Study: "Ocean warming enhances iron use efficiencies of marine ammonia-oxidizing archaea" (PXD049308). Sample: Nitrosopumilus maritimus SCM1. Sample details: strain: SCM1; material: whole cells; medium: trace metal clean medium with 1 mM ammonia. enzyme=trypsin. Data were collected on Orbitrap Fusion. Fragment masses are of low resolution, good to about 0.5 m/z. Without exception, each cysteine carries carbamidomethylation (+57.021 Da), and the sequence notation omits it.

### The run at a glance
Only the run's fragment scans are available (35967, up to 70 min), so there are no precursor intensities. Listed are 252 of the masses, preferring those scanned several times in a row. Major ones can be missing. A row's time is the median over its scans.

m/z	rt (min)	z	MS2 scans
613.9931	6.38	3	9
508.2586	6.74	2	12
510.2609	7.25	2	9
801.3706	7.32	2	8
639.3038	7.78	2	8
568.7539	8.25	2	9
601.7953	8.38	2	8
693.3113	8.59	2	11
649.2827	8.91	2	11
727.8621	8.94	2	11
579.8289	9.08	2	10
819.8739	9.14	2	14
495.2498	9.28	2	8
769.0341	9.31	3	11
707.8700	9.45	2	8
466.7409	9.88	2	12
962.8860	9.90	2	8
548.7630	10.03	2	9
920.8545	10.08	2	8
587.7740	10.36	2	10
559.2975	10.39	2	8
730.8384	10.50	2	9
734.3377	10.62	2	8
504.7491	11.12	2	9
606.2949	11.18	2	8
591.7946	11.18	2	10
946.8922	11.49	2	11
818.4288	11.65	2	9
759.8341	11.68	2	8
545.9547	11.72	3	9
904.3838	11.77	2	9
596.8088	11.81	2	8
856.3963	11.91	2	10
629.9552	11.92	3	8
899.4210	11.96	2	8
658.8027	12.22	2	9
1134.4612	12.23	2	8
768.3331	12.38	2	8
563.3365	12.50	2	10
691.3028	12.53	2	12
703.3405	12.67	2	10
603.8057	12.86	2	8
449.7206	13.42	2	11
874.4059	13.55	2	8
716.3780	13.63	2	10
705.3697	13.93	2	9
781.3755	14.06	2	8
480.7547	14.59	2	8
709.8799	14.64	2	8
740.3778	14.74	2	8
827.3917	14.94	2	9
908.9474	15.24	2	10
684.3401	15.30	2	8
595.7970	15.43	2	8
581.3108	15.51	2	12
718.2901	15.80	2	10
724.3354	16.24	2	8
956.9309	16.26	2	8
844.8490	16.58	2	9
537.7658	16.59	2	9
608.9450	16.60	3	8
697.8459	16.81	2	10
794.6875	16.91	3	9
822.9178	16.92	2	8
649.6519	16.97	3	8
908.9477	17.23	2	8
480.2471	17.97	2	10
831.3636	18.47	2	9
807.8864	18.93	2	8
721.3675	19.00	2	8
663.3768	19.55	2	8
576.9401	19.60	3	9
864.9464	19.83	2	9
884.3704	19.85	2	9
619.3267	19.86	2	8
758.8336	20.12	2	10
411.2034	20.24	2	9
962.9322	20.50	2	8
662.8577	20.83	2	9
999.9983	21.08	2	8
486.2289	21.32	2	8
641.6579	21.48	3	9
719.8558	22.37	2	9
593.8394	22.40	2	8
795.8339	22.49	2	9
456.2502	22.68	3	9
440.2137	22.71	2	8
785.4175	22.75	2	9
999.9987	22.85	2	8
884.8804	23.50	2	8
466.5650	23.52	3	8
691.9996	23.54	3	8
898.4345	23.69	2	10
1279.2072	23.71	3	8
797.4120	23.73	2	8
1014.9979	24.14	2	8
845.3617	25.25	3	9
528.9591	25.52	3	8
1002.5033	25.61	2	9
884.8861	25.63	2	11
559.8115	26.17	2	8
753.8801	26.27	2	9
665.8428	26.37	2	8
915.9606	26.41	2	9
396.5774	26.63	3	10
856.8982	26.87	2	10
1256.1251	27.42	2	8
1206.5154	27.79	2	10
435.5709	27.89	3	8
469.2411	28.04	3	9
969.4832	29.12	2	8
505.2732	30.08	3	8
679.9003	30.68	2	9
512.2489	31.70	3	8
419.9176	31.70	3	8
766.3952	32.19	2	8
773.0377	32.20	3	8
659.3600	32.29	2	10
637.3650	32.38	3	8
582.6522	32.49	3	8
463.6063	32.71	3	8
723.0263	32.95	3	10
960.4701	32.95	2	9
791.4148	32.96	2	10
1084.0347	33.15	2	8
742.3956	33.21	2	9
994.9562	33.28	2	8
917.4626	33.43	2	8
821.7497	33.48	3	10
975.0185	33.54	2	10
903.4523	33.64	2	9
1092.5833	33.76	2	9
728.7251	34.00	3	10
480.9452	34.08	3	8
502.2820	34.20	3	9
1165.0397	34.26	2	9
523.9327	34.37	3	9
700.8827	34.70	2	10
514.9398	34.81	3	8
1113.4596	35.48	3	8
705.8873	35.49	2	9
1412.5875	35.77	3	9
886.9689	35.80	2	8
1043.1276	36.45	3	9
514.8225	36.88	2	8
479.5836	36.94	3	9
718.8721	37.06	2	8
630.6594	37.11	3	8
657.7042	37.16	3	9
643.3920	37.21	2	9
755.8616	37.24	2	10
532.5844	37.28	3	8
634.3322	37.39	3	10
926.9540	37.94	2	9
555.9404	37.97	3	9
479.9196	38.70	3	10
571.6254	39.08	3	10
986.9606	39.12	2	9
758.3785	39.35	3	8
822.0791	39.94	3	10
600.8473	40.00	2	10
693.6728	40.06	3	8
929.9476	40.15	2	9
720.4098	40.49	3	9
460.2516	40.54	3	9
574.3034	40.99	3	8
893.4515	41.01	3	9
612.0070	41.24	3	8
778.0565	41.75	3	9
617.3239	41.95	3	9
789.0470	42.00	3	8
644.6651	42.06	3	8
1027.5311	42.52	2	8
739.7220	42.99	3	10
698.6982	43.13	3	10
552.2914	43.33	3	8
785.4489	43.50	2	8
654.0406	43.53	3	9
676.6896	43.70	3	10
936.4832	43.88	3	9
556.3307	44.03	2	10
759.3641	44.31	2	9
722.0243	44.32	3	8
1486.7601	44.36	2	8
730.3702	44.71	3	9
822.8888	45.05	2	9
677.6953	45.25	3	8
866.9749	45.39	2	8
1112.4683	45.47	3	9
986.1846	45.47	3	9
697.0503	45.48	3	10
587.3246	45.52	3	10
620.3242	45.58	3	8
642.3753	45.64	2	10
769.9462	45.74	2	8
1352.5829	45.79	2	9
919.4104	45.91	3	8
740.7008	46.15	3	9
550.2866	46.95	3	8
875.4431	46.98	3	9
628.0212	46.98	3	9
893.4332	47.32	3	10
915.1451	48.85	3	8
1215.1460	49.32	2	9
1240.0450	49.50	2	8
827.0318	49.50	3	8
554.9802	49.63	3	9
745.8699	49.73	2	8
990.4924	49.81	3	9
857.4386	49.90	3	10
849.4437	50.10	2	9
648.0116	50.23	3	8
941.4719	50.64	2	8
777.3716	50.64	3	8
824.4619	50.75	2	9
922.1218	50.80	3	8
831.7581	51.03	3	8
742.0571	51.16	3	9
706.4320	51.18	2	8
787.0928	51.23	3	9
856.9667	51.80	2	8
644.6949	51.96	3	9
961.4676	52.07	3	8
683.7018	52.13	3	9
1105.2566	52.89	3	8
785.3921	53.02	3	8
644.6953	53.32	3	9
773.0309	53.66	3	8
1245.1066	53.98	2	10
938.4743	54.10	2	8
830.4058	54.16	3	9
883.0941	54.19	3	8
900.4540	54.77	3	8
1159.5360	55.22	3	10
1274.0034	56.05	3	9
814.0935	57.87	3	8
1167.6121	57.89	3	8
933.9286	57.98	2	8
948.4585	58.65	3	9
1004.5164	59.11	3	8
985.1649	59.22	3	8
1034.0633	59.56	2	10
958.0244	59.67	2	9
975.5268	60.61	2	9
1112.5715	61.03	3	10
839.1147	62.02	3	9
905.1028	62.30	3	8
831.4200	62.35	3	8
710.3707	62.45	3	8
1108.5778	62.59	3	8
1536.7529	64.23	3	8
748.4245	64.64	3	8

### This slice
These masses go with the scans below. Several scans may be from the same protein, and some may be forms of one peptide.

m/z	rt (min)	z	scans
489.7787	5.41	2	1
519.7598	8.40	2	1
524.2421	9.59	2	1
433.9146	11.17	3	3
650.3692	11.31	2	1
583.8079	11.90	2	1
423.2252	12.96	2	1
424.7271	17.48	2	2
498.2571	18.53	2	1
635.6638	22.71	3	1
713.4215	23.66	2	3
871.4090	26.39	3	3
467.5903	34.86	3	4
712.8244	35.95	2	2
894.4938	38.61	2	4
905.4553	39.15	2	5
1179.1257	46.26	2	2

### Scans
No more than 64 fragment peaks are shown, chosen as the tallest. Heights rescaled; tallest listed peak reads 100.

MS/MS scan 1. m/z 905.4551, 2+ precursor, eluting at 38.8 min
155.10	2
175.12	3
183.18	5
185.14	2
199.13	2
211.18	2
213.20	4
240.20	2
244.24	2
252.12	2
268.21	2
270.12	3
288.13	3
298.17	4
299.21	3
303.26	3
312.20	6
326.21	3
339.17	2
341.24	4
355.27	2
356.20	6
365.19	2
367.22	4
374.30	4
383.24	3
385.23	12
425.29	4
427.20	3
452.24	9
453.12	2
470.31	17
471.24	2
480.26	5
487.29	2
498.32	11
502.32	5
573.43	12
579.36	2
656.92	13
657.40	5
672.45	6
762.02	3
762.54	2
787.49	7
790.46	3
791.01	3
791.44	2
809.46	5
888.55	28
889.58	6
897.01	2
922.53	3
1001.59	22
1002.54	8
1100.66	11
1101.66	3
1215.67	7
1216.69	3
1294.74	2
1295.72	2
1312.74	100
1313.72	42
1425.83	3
Annotated peaks:
175.12 → y1+
303.26 → y2+
374.30 → y3+
502.32 → y4+
573.43 → y5+
672.45 → y6+
787.49 → y7+
888.55 → y8+
1001.59 → y9+
1100.66 → y10+
1215.67 → y11+
1312.74 → y12+
656.92 → y12++
1425.83 → y13+
762.02 → y14++
790.46 → y15++
288.13 → b3+
385.23 → b4+
498.32 → b5+
809.46 → b8+
922.53 → b9+
356.20 → y3-H2O+
1294.74 → y12-H2O+
1295.72 → y12-NH3+
213.20 → b2-H2O+
270.12 → b3-H2O+
367.22 → b4-H2O+
480.26 → b5-H2O+
470.31 → a5+
889.58 → y8+ isotope
1002.54 → y9+ isotope
1101.66 → y10+ isotope
1216.69 → y11+ isotope
1313.72 → y12+ isotope
Sequence: DDGPLPDVITDVAQAQR (confidence 99%)

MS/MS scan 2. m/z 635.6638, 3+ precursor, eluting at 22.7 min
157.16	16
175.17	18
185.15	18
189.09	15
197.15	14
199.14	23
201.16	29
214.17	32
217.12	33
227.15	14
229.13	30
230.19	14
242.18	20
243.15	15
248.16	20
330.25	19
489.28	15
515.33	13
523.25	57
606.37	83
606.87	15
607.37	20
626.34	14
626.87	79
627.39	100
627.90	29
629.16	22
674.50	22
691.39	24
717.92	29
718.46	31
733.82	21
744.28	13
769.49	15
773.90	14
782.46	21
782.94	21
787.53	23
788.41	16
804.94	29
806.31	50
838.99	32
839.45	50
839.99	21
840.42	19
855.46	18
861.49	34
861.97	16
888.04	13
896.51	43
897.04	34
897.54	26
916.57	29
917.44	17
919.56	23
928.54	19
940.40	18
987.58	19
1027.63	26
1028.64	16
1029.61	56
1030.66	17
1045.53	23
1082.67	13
Annotated peaks:
248.16 → y2+
928.54 → y8+
1027.63 → y9+
717.92 → y13++
782.46 → y14++
838.99 → y15++
896.51 → y16++
229.13 → b2+
489.28 → b9++
201.16 → a2+
1028.64 → y9+ isotope
Sequence: IDLEGNVHVTHVIDDTK (confidence 90%)

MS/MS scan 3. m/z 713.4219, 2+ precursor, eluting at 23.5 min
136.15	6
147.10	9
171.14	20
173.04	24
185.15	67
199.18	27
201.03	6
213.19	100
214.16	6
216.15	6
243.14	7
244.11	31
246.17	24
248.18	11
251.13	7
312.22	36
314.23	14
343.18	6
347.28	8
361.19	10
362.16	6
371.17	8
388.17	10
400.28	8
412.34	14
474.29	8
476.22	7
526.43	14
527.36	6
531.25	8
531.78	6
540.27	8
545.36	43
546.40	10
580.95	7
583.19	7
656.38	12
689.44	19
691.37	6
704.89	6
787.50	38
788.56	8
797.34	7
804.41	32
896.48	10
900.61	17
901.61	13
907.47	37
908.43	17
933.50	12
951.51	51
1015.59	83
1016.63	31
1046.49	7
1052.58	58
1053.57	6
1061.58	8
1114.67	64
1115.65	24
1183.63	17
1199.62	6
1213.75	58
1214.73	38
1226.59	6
Annotated peaks:
147.10 → y1+
248.18 → y2+
347.28 → y3+
545.36 → y5+
787.50 → y7+
900.61 → y8+
1015.59 → y9+
1114.67 → y10+
1213.75 → y11+
213.19 → b2+
312.22 → b3+
526.43 → b5+
656.38 → y6-NH3+
1061.58 → b10-H2O+
185.15 → a2+
546.40 → y5+ isotope
788.56 → y7+ isotope
1016.63 → y9+ isotope
1115.65 → y10+ isotope
1214.73 → y11+ isotope
Sequence: VIVVDINQPTVTK (confidence 99%)

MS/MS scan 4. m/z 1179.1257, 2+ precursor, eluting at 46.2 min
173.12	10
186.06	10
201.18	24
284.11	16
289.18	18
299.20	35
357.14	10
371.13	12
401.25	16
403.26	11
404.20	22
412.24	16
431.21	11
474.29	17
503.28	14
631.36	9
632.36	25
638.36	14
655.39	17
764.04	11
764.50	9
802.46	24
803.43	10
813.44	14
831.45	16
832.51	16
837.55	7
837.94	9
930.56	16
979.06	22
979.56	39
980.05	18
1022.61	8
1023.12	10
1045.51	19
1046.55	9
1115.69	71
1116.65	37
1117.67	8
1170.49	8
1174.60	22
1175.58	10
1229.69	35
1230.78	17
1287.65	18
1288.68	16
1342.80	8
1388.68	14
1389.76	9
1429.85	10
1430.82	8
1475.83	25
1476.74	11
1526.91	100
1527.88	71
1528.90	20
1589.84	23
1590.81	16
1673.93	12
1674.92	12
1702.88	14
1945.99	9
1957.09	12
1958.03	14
Annotated peaks:
474.29 → y4+
832.51 → y8+
1115.69 → y11+
1229.69 → y12+
1342.80 → y13+
1429.85 → y14+
1526.91 → y15+
764.04 → y15++
1673.93 → y16+
837.55 → y16++
930.56 → y18++
1957.09 → y19+
979.06 → y19++
1022.61 → y20++
201.18 → b2+
401.25 → b4+
831.45 → b8+
813.44 → b8-H2O+
173.12 → a2+
1116.65 → y11+ isotope
1230.78 → y12+ isotope
1430.82 → y14+ isotope
1527.88 → y15+ isotope
1674.92 → y16+ isotope
1958.03 → y19+ isotope
Sequence: SILSPADFPSLNPGETASVSVLR (confidence 99%)

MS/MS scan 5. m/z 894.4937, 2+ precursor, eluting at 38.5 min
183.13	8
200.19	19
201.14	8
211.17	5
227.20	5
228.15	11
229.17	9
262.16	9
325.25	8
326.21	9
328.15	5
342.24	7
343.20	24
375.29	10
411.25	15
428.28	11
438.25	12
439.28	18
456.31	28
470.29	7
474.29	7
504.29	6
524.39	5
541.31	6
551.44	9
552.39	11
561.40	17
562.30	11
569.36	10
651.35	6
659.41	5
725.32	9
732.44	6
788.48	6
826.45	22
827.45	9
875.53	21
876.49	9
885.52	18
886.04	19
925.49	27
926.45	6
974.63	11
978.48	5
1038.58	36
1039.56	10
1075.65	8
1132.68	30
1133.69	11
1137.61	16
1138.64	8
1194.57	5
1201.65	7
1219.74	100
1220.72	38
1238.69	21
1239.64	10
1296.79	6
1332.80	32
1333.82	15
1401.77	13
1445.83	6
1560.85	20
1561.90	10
Annotated peaks:
262.16 → y2+
375.29 → y3+
474.29 → y4+
561.40 → y5+
788.48 → y7+
875.53 → y8+
974.63 → y9+
1075.65 → y10+
1132.68 → y11+
1219.74 → y12+
1332.80 → y13+
1445.83 → y14+
1560.85 → y15+
228.15 → b2+
343.20 → b3+
456.31 → b4+
569.36 → b5+
1201.65 → y12-H2O+
211.17 → b2-NH3+
325.25 → b3-H2O+
326.21 → b3-NH3+
438.25 → b4-H2O+
439.28 → b4-NH3+
551.44 → b5-H2O+
552.39 → b5-NH3+
1296.79 → b13-H2O+
200.19 → a2+
428.28 → a4+
541.31 → a5+
876.49 → y8+ isotope
1133.69 → y11+ isotope
1220.72 → y12+ isotope
1333.82 → y13+ isotope
1561.90 → y15+ isotope
Sequence: QVDLISGTVSNISVIDK (confidence 99%)

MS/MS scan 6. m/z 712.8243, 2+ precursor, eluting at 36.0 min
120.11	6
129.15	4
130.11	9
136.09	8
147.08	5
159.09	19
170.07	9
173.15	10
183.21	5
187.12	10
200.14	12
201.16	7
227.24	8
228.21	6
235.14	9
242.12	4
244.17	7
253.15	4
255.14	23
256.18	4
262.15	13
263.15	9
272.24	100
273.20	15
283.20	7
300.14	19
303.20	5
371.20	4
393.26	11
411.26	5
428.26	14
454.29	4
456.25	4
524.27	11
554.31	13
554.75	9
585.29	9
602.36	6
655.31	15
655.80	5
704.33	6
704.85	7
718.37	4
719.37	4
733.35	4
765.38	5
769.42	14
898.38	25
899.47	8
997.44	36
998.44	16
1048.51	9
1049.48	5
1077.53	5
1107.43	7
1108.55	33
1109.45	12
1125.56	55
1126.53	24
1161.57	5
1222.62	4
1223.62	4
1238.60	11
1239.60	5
Annotated peaks:
147.08 → y1+
262.15 → y2+
393.26 → y3+
524.27 → y4+
655.31 → y5+
769.42 → y6+
898.38 → y7+
997.44 → y8+
1125.56 → y9+
1238.60 → y10+
300.14 → b2+
428.26 → b3+
129.15 → y1-H2O+
130.11 → y1-NH3+
244.17 → y2-H2O+
1107.43 → y9-H2O+
1108.55 → y9-NH3+
554.31 → y9-H2O++
283.20 → b2-NH3+
411.26 → b3-NH3+
272.24 → a2+
899.47 → y7+ isotope
998.44 → y8+ isotope
1109.45 → y9-NH3+ isotope
1126.53 → y9+ isotope
1239.60 → y10+ isotope
Sequence: WIQVENMMMDK (confidence 99%)

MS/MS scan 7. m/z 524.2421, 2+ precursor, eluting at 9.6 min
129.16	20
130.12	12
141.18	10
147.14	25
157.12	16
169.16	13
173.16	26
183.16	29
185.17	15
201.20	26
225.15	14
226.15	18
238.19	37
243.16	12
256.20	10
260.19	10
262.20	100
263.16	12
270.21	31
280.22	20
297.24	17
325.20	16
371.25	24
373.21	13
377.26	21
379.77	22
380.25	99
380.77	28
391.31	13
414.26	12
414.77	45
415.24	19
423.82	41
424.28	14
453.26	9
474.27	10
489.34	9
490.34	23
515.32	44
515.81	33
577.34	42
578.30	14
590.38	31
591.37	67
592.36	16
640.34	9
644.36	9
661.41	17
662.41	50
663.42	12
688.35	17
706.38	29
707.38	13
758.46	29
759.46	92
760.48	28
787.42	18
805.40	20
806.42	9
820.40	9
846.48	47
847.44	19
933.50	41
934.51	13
Annotated peaks:
147.14 → y1+
262.20 → y2+
391.31 → y3+
577.34 → y4+
706.38 → y5+
805.40 → y6+
243.16 → b2+
129.16 → y1-H2O+
373.21 → y3-H2O+
688.35 → y5-H2O+
787.42 → y6-H2O+
225.15 → b2-H2O+
226.15 → b2-NH3+
325.20 → b3-NH3+
453.26 → b4-H2O+
640.34 → b5-NH3+
515.32 → prec-H2O++
578.30 → y4+ isotope
707.38 → y5+ isotope
806.42 → y6+ isotope
Sequence: QNVEWEDK (confidence 99%)

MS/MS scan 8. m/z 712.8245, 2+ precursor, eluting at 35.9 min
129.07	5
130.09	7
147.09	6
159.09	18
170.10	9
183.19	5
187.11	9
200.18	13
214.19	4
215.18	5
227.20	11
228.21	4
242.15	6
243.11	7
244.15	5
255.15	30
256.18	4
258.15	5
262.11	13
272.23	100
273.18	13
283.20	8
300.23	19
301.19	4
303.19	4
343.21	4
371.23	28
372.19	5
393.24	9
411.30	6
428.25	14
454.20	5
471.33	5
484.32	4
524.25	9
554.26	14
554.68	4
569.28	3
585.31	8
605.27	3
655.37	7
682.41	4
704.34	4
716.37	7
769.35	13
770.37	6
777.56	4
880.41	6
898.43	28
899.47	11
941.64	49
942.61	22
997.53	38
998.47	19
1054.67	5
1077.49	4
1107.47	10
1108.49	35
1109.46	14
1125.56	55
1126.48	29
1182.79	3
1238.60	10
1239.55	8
Same precursor as scan 6 and at about the same time. The peaks in common include that scan's y3+, y4+, y5+, y6+, y7+, y8+, y9+ and y10+.
Annotated peaks:
147.09 → y1+
262.11 → y2+
393.24 → y3+
524.25 → y4+
655.37 → y5+
769.35 → y6+
898.43 → y7+
997.53 → y8+
1125.56 → y9+
1238.60 → y10+
300.23 → b2+
428.25 → b3+
129.07 → y1-H2O+
130.09 → y1-NH3+
880.41 → y7-H2O+
1107.47 → y9-H2O+
1108.49 → y9-NH3+
554.26 → y9-H2O++
283.20 → b2-NH3+
411.30 → b3-NH3+
272.23 → a2+
899.47 → y7+ isotope
998.47 → y8+ isotope
1109.46 → y9-NH3+ isotope
1126.48 → y9+ isotope
1239.55 → y10+ isotope
Sequence: WIQVENMMMDK (confidence 99%)

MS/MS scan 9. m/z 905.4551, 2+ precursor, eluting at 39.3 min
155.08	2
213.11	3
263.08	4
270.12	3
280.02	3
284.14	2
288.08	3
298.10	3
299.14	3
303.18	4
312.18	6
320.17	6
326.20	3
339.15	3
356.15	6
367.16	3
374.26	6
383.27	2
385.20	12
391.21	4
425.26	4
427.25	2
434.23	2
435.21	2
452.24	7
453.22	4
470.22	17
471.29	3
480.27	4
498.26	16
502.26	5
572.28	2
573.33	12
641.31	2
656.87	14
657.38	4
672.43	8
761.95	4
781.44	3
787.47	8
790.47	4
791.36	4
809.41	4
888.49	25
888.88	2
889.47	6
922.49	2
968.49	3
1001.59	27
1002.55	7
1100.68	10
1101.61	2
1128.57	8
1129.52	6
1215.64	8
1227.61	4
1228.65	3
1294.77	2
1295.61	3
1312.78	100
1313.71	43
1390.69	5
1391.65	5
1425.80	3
The same precursor as scan 1. The peaks in common include scan 1's y9+, y10+, y11+, y12+, y12++, y13+, y14++ and y15++.
Annotated peaks:
303.18 → y2+
374.26 → y3+
502.26 → y4+
573.33 → y5+
672.43 → y6+
787.47 → y7+
888.49 → y8+
1001.59 → y9+
1100.68 → y10+
1215.64 → y11+
1312.78 → y12+
656.87 → y12++
1425.80 → y13+
761.95 → y14++
790.47 → y15++
288.08 → b3+
385.20 → b4+
498.26 → b5+
809.41 → b8+
922.49 → b9+
356.15 → y3-H2O+
1294.77 → y12-H2O+
1295.61 → y12-NH3+
213.11 → b2-H2O+
270.12 → b3-H2O+
367.16 → b4-H2O+
480.27 → b5-H2O+
470.22 → a5+
1002.55 → y9+ isotope
1101.61 → y10+ isotope
1313.71 → y12+ isotope
Sequence: DDGPLPDVITDVAQAQR (confidence 99%)

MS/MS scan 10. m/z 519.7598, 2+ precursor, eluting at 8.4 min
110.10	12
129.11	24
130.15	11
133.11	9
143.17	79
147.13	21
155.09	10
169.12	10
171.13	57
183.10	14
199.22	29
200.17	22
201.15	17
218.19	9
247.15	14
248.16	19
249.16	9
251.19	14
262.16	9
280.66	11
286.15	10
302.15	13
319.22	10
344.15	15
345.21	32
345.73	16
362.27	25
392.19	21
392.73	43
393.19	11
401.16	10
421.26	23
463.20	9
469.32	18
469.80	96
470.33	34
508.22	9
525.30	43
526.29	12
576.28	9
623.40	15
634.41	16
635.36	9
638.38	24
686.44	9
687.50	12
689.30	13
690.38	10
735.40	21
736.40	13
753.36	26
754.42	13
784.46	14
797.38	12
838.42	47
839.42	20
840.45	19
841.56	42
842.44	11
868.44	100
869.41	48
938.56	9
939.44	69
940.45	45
Annotated peaks:
147.13 → y1+
248.16 → y2+
362.27 → y3+
525.30 → y4+
638.38 → y5+
753.36 → y6+
868.44 → y7+
939.44 → y8+
470.33 → y8++
171.13 → b2+
286.15 → b3+
401.16 → b4+
129.11 → y1-H2O+
345.21 → y3-NH3+
508.22 → y4-NH3+
735.40 → y6-H2O+
143.17 → a2+
526.29 → y4+ isotope
754.42 → y6+ isotope
869.41 → y7+ isotope
940.45 → y8+ isotope
Sequence: VADDIYNTK (confidence 99%)

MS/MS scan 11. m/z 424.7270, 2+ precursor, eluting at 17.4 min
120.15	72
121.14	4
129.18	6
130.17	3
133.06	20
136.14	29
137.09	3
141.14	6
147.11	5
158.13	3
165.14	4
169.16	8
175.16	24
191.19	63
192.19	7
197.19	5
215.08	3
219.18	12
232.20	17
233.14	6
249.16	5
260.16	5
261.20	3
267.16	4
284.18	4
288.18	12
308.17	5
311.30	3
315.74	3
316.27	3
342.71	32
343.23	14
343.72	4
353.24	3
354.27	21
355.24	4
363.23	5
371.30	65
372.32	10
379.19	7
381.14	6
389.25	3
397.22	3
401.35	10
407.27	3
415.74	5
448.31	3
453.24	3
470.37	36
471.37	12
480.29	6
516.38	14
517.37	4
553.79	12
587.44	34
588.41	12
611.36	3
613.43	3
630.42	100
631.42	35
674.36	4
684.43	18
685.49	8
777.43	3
Annotated peaks:
175.16 → y1+
371.30 → y3+
470.37 → y4+
630.42 → y5+
315.74 → y5++
777.43 → y6+
389.25 → y6++
219.18 → b2+
379.19 → b3+
674.36 → b6+
158.13 → y1-NH3+
353.24 → y3-H2O+
354.27 → y3-NH3+
613.43 → y5-NH3+
191.19 → a2+
120.15 → imm(F)
355.24 → y3-NH3+ isotope
372.32 → y3+ isotope
471.37 → y4+ isotope
631.42 → y5+ isotope
Sequence: AFCVPVR (confidence 99%)

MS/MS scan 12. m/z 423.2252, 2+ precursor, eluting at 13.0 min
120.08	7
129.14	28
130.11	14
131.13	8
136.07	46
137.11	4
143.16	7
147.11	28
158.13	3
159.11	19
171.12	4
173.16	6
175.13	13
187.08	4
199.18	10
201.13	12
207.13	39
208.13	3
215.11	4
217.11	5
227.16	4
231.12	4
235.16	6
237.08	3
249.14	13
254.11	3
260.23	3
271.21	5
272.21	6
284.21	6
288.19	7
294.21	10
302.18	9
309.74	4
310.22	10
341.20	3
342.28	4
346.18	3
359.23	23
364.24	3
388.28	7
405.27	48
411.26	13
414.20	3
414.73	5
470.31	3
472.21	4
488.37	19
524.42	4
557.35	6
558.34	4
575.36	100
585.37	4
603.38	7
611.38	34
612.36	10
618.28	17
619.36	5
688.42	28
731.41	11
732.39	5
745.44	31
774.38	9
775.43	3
Annotated peaks:
147.11 → y1+
310.22 → y2+
411.26 → y3+
524.42 → y4+
611.38 → y5+
774.38 → y6+
235.16 → b2+
129.14 → y1-H2O+
217.11 → b2-H2O+
207.13 → a2+
294.21 → a3+
136.07 → imm(Y)
612.36 → y5+ isotope
775.43 → y6+ isotope
Sequence: AYSLTYK (confidence 99%)

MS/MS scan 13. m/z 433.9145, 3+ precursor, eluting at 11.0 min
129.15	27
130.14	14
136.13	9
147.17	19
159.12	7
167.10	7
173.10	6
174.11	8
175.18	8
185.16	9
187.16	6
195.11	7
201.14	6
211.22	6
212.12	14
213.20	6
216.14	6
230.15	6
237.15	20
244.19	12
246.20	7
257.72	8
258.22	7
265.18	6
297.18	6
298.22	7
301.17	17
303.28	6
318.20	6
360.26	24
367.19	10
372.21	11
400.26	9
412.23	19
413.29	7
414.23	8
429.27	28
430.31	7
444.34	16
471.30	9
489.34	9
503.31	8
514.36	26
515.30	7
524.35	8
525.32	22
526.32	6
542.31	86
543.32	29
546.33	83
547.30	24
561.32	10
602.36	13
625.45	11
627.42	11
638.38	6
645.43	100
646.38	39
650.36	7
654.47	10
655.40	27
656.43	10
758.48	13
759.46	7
Annotated peaks:
147.17 → y1+
246.20 → y2+
303.28 → y3+
360.26 → y4+
489.34 → y5+
546.33 → y6+
645.43 → y7+
758.48 → y8+
301.17 → b3+
429.27 → b4+
542.31 → b5+
655.40 → b6+
129.15 → y1-H2O+
412.23 → b4-NH3+
524.35 → b5-H2O+
525.32 → b5-NH3+
638.38 → b6-NH3+
514.36 → a5+
627.42 → y7-H2O+ or a6+
413.29 → b4-NH3+ isotope
430.31 → b4+ isotope
526.32 → b5-NH3+ isotope
543.32 → b5+ isotope
547.30 → y6+ isotope
646.38 → y7+ isotope
656.43 → b6+ isotope
759.46 → y8+ isotope
Sequence: KGDQIIVGEGGVK (confidence 99%)

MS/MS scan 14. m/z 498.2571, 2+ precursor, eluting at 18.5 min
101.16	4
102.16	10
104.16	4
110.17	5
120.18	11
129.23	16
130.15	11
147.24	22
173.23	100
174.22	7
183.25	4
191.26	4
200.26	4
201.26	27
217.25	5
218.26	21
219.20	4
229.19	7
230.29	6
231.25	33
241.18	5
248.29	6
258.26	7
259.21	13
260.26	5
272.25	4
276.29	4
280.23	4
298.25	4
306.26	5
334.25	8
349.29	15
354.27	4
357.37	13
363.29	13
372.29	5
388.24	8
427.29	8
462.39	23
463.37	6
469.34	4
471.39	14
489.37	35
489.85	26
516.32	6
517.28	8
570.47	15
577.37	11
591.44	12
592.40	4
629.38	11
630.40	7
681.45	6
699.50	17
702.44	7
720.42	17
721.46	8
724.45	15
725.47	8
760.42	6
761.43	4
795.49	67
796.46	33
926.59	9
Annotated peaks:
147.24 → y1+
276.29 → y2+
363.29 → y3+
462.39 → y4+
577.37 → y5+
724.45 → y6+
795.49 → y7+
201.26 → b2+
272.25 → b3+
720.42 → b7+
129.23 → y1-H2O+
258.26 → y2-H2O+
259.21 → y2-NH3+
183.25 → b2-H2O+
516.32 → b5-H2O+
702.44 → b7-H2O+
173.23 → a2+
489.37 → prec-H2O++
120.18 → imm(F)
463.37 → y4+ isotope
721.46 → b7+ isotope
725.47 → y6+ isotope
796.46 → y7+ isotope
Sequence: SIAFDVSEK (confidence 99%)

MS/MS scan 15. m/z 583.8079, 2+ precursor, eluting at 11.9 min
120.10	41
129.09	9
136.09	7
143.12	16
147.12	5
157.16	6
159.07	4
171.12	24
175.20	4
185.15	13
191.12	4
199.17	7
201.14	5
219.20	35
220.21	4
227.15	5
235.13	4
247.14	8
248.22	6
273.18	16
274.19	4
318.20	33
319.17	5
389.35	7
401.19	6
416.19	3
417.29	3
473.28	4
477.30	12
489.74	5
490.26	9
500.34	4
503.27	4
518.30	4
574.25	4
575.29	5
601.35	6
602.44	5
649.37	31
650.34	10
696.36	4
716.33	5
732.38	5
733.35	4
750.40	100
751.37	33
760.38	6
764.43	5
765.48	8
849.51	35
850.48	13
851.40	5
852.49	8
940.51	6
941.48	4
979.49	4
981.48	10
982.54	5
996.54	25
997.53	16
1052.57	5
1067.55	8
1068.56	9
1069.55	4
Compared with scan 10, the neutral mass is about 128.10 Da heavier. The peaks in common include scan 10's b2+, b4+ and y1+. Shifted by that mass: scan 10's y3+ to 490.26 (y4+ here), y7+ to 996.54 (y8+ here), y8+ to 1067.55 (y9+ here).
Annotated peaks:
147.12 → y1+
490.26 → y4+
996.54 → y8+
1067.55 → y9+
171.12 → b2+
401.19 → b4+
129.09 → y1-H2O+
473.28 → y4-NH3+
318.20 → y5-H2O++
979.49 → y8-NH3+
143.12 → a2+
136.09 → imm(Y)
997.53 → y8+ isotope
Sequence: VADDIYNTKK (confidence 99%)

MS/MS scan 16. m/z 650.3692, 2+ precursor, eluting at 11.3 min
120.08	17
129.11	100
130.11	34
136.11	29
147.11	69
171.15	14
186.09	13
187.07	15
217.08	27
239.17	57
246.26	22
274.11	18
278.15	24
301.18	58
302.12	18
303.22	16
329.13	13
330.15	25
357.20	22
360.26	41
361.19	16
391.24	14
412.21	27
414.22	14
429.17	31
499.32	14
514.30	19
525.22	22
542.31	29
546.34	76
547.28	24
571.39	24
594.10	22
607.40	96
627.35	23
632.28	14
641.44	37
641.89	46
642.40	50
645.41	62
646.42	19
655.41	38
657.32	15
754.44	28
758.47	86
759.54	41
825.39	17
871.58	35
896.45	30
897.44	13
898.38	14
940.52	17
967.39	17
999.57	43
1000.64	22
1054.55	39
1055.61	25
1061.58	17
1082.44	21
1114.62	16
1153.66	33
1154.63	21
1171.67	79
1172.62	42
The same neutral mass as scan 13, at another charge and at about the same time. Recurring here: scan 13's b6+, y1+, y2+, y3+, y4+, y6+, y7+ and y8+.
Annotated peaks:
147.11 → y1+
246.26 → y2+
303.22 → y3+
360.26 → y4+
546.34 → y6+
645.41 → y7+
758.47 → y8+
871.58 → y9+
999.57 → y10+
1114.62 → y11+
1171.67 → y12+
186.09 → b2+
301.18 → b3+
429.17 → b4+
542.31 → b5+
655.41 → b6+
754.44 → b7+
940.52 → b9+
499.32 → b10++
1054.55 → b11+
1153.66 → b12+
129.11 → y1-H2O+
627.35 → y7-H2O+
412.21 → b4-NH3+
525.22 → b5-NH3+
514.30 → a5+
641.44 → prec-H2O++
547.28 → y6+ isotope
646.42 → y7+ isotope
759.54 → y8+ isotope
1000.64 → y10+ isotope
1055.61 → b11+ isotope
1172.62 → y12+ isotope
Sequence: KGDQIIVGEGGVK (confidence 99%)

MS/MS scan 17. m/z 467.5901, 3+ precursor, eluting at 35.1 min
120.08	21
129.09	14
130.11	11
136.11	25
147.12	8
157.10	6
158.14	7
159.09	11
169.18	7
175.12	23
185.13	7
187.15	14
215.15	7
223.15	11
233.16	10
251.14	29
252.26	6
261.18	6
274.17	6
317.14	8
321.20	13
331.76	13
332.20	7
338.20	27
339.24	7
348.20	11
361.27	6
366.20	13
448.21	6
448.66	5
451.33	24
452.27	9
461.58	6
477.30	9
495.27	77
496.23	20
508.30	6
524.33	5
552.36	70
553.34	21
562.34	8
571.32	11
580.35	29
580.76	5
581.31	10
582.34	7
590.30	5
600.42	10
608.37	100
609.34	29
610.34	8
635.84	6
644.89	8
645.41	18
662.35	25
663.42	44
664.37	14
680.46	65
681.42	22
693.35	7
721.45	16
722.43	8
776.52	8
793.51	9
Annotated peaks:
175.12 → y1+
338.20 → y2+
451.33 → y3+
552.36 → y4+
680.46 → y5+
793.51 → y6+
251.14 → b2+
366.20 → b3+
495.27 → b4+
608.37 → b5+
721.45 → b6+
361.27 → b6++
157.10 → y1-H2O+
158.14 → y1-NH3+
321.20 → y2-NH3+
663.42 → y5-NH3+
776.52 → y6-NH3+
233.16 → b2-H2O+
348.20 → b3-H2O+
477.30 → b4-H2O+
590.30 → b5-H2O+
223.15 → a2+
136.11 → imm(Y)
452.27 → y3+ isotope
496.23 → b4+ isotope
553.34 → y4+ isotope
609.34 → b5+ isotope
664.37 → y5-NH3+ isotope
681.42 → y5+ isotope
722.43 → b6+ isotope
Sequence: HLDEILQTIYR (confidence 99%)

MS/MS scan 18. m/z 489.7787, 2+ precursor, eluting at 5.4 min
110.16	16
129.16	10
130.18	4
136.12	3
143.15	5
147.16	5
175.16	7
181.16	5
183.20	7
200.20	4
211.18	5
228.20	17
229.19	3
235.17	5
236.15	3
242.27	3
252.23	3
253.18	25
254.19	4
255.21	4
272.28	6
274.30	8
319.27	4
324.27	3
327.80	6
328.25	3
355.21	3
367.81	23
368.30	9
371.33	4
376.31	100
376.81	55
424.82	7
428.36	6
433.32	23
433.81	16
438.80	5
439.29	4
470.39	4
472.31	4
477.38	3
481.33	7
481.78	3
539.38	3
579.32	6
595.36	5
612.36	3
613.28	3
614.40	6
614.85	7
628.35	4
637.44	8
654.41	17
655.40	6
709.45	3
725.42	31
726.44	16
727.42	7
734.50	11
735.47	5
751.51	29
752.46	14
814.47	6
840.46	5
Annotated peaks:
175.16 → y1+
272.28 → y2+
428.36 → y3+
654.41 → y5+
751.51 → y6+
376.31 → y6++
433.32 → y7++
228.20 → b2+
539.38 → y4-H2O+
637.44 → y5-NH3+
734.50 → y6-NH3+
211.18 → b2-NH3+
200.20 → a2+
655.40 → y5+ isotope
735.47 → y6-NH3+ isotope
752.46 → y6+ isotope
Sequence: INPPERPR (confidence 99%)

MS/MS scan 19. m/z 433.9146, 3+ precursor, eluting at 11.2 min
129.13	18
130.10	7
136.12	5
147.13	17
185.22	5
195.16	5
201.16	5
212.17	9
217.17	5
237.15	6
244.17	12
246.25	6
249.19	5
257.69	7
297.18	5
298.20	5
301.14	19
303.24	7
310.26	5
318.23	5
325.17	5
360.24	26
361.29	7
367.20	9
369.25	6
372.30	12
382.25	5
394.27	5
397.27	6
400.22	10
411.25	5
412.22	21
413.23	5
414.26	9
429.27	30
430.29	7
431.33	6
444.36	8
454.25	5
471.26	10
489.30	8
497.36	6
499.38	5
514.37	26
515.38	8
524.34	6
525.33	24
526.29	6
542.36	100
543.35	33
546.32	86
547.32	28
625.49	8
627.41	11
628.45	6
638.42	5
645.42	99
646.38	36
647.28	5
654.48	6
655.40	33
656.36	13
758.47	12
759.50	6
Same precursor as scan 13 and at about the same time. Shared peaks include scan 13's y1+, y2+, y3+, y4+, y5+, y6+, y7+ and y8+.
Annotated peaks:
147.13 → y1+
246.25 → y2+
303.24 → y3+
360.24 → y4+
489.30 → y5+
546.32 → y6+
645.42 → y7+
758.47 → y8+
301.14 → b3+
429.27 → b4+
542.36 → b5+
655.40 → b6+
499.38 → b10++
129.13 → y1-H2O+
411.25 → b4-H2O+
412.22 → b4-NH3+
524.34 → b5-H2O+
525.33 → b5-NH3+
638.42 → b6-NH3+
514.37 → a5+
627.41 → y7-H2O+ or a6+
361.29 → y4+ isotope
413.23 → b4-NH3+ isotope
430.29 → b4+ isotope
526.29 → b5-NH3+ isotope
543.35 → b5+ isotope
547.32 → y6+ isotope
646.38 → y7+ isotope
656.36 → b6+ isotope
759.50 → y8+ isotope
Sequence: KGDQIIVGEGGVK (confidence 99%)

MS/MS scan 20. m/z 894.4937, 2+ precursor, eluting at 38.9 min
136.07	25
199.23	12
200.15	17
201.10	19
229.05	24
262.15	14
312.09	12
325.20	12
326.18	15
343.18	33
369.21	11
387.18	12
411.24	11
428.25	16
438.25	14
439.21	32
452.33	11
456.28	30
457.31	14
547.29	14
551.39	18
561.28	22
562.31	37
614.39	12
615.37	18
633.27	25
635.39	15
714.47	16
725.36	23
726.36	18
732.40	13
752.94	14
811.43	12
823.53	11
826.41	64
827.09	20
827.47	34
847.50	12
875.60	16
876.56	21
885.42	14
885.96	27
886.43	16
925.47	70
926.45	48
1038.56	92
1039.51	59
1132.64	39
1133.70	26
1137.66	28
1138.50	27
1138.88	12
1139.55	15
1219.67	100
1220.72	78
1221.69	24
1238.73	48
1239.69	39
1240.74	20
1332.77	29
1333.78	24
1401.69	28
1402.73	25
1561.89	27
Same precursor as scan 5 and at about the same time. Shared peaks include that scan's b3+, b4+, y2+, y5+, y8+, y11+, y12+ and y13+.
Annotated peaks:
262.15 → y2+
561.28 → y5+
875.60 → y8+
1132.64 → y11+
1219.67 → y12+
1332.77 → y13+
343.18 → b3+
456.28 → b4+
714.47 → y14-H2O++
325.20 → b3-H2O+
326.18 → b3-NH3+
438.25 → b4-H2O+
439.21 → b4-NH3+
551.39 → b5-H2O+
200.15 → a2+
428.25 → a4+
885.42 → prec-H2O++
1133.70 → y11+ isotope
1220.72 → y12+ isotope
1333.78 → y13+ isotope
Sequence: QVDLISGTVSNISVIDK (confidence 90%)

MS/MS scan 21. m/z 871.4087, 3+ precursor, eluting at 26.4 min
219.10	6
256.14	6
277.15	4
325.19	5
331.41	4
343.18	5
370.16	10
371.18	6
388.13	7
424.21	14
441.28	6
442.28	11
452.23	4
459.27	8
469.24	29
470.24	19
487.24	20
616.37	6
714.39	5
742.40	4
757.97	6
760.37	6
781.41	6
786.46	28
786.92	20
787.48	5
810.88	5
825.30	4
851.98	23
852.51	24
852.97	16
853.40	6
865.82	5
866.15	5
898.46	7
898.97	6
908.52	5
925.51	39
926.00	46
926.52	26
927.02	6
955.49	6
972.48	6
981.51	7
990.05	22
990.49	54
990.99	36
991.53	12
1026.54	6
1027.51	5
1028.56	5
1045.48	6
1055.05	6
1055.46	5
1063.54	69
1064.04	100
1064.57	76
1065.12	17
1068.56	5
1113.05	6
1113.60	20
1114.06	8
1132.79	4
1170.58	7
Annotated peaks:
331.41 → y3+
714.39 → y13++
757.97 → y14++
786.46 → y15++
851.98 → y16++
925.51 → y17++
990.05 → y18++
1063.54 → y19++
1113.05 → y20++
388.13 → b4+
487.24 → b5+
256.14 → b3-H2O+
370.16 → b4-H2O+
469.24 → b5-H2O+
616.37 → b6-H2O+
Sequence: EGSNVFEFMGSSSSSERPTQHIAK (confidence 90%)

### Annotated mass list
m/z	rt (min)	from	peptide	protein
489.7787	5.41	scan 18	INPPERPR	Ornithine cyclodeaminase (A9A1C4)
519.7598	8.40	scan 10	VADDIYNTK	Ornithine cyclodeaminase (A9A1C4)
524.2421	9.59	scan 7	QNVEWEDK	Uncharacterized protein (A9A2W0)
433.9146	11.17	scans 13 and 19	KGDQIIVGEGGVK	Ornithine cyclodeaminase (A9A1C4)
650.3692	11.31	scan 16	KGDQIIVGEGGVK	Ornithine cyclodeaminase (A9A1C4)
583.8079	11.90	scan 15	VADDIYNTKK	Ornithine cyclodeaminase (A9A1C4)
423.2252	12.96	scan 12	AYSLTYK	Peptidase M50 (A9A146)
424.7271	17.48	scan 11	AFCVPVR	Ornithine cyclodeaminase (A9A1C4)
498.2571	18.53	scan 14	SIAFDVSEK	Uncharacterized protein (A9A2W0)
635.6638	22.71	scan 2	IDLEGNVHVTHVIDDTK	Uncharacterized protein (A9A2W0)
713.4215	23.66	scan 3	VIVVDINQPTVTK	Ornithine cyclodeaminase (A9A1C4)
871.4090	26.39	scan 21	EGSNVFEFMGSSSSSERPTQHIAK	Ornithine cyclodeaminase (A9A1C4)
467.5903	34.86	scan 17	HLDEILQTIYR	Ornithine cyclodeaminase (A9A1C4)
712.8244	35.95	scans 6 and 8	WIQVENMMMDK	Ornithine cyclodeaminase (A9A1C4)
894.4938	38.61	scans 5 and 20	QVDLISGTVSNISVIDK	Uncharacterized protein (A9A2W0)
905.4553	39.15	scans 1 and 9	DDGPLPDVITDVAQAQR	Ornithine cyclodeaminase (A9A1C4)
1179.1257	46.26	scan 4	SILSPADFPSLNPGETASVSVLR	Peptidase M50 (A9A146)

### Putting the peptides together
- Scans 1, 3, 6, 8, 9, 10, 11, 13, 15, 16, 17, 18, 19 and 21: 10 peptides of Ornithine cyclodeaminase (Nmar_0863, A9A1C4). These scans cover residues 62-72, 114-124, 133-139, 143-187, 189-198, 314-330 and 364-376 of its 407 residues.
- Scans 2, 5, 7, 14 and 20: 4 peptides of Uncharacterized protein (Nmar_1741, A9A2W0). These scans cover residues 40-56, 60-76, 174-181 and 204-212 of its 298 residues.
- Scans 4 and 12: 2 peptides of Peptidase M50 (Nmar_0107, A9A146). These scans cover residues 39-45 and 254-276 of its 398 residues.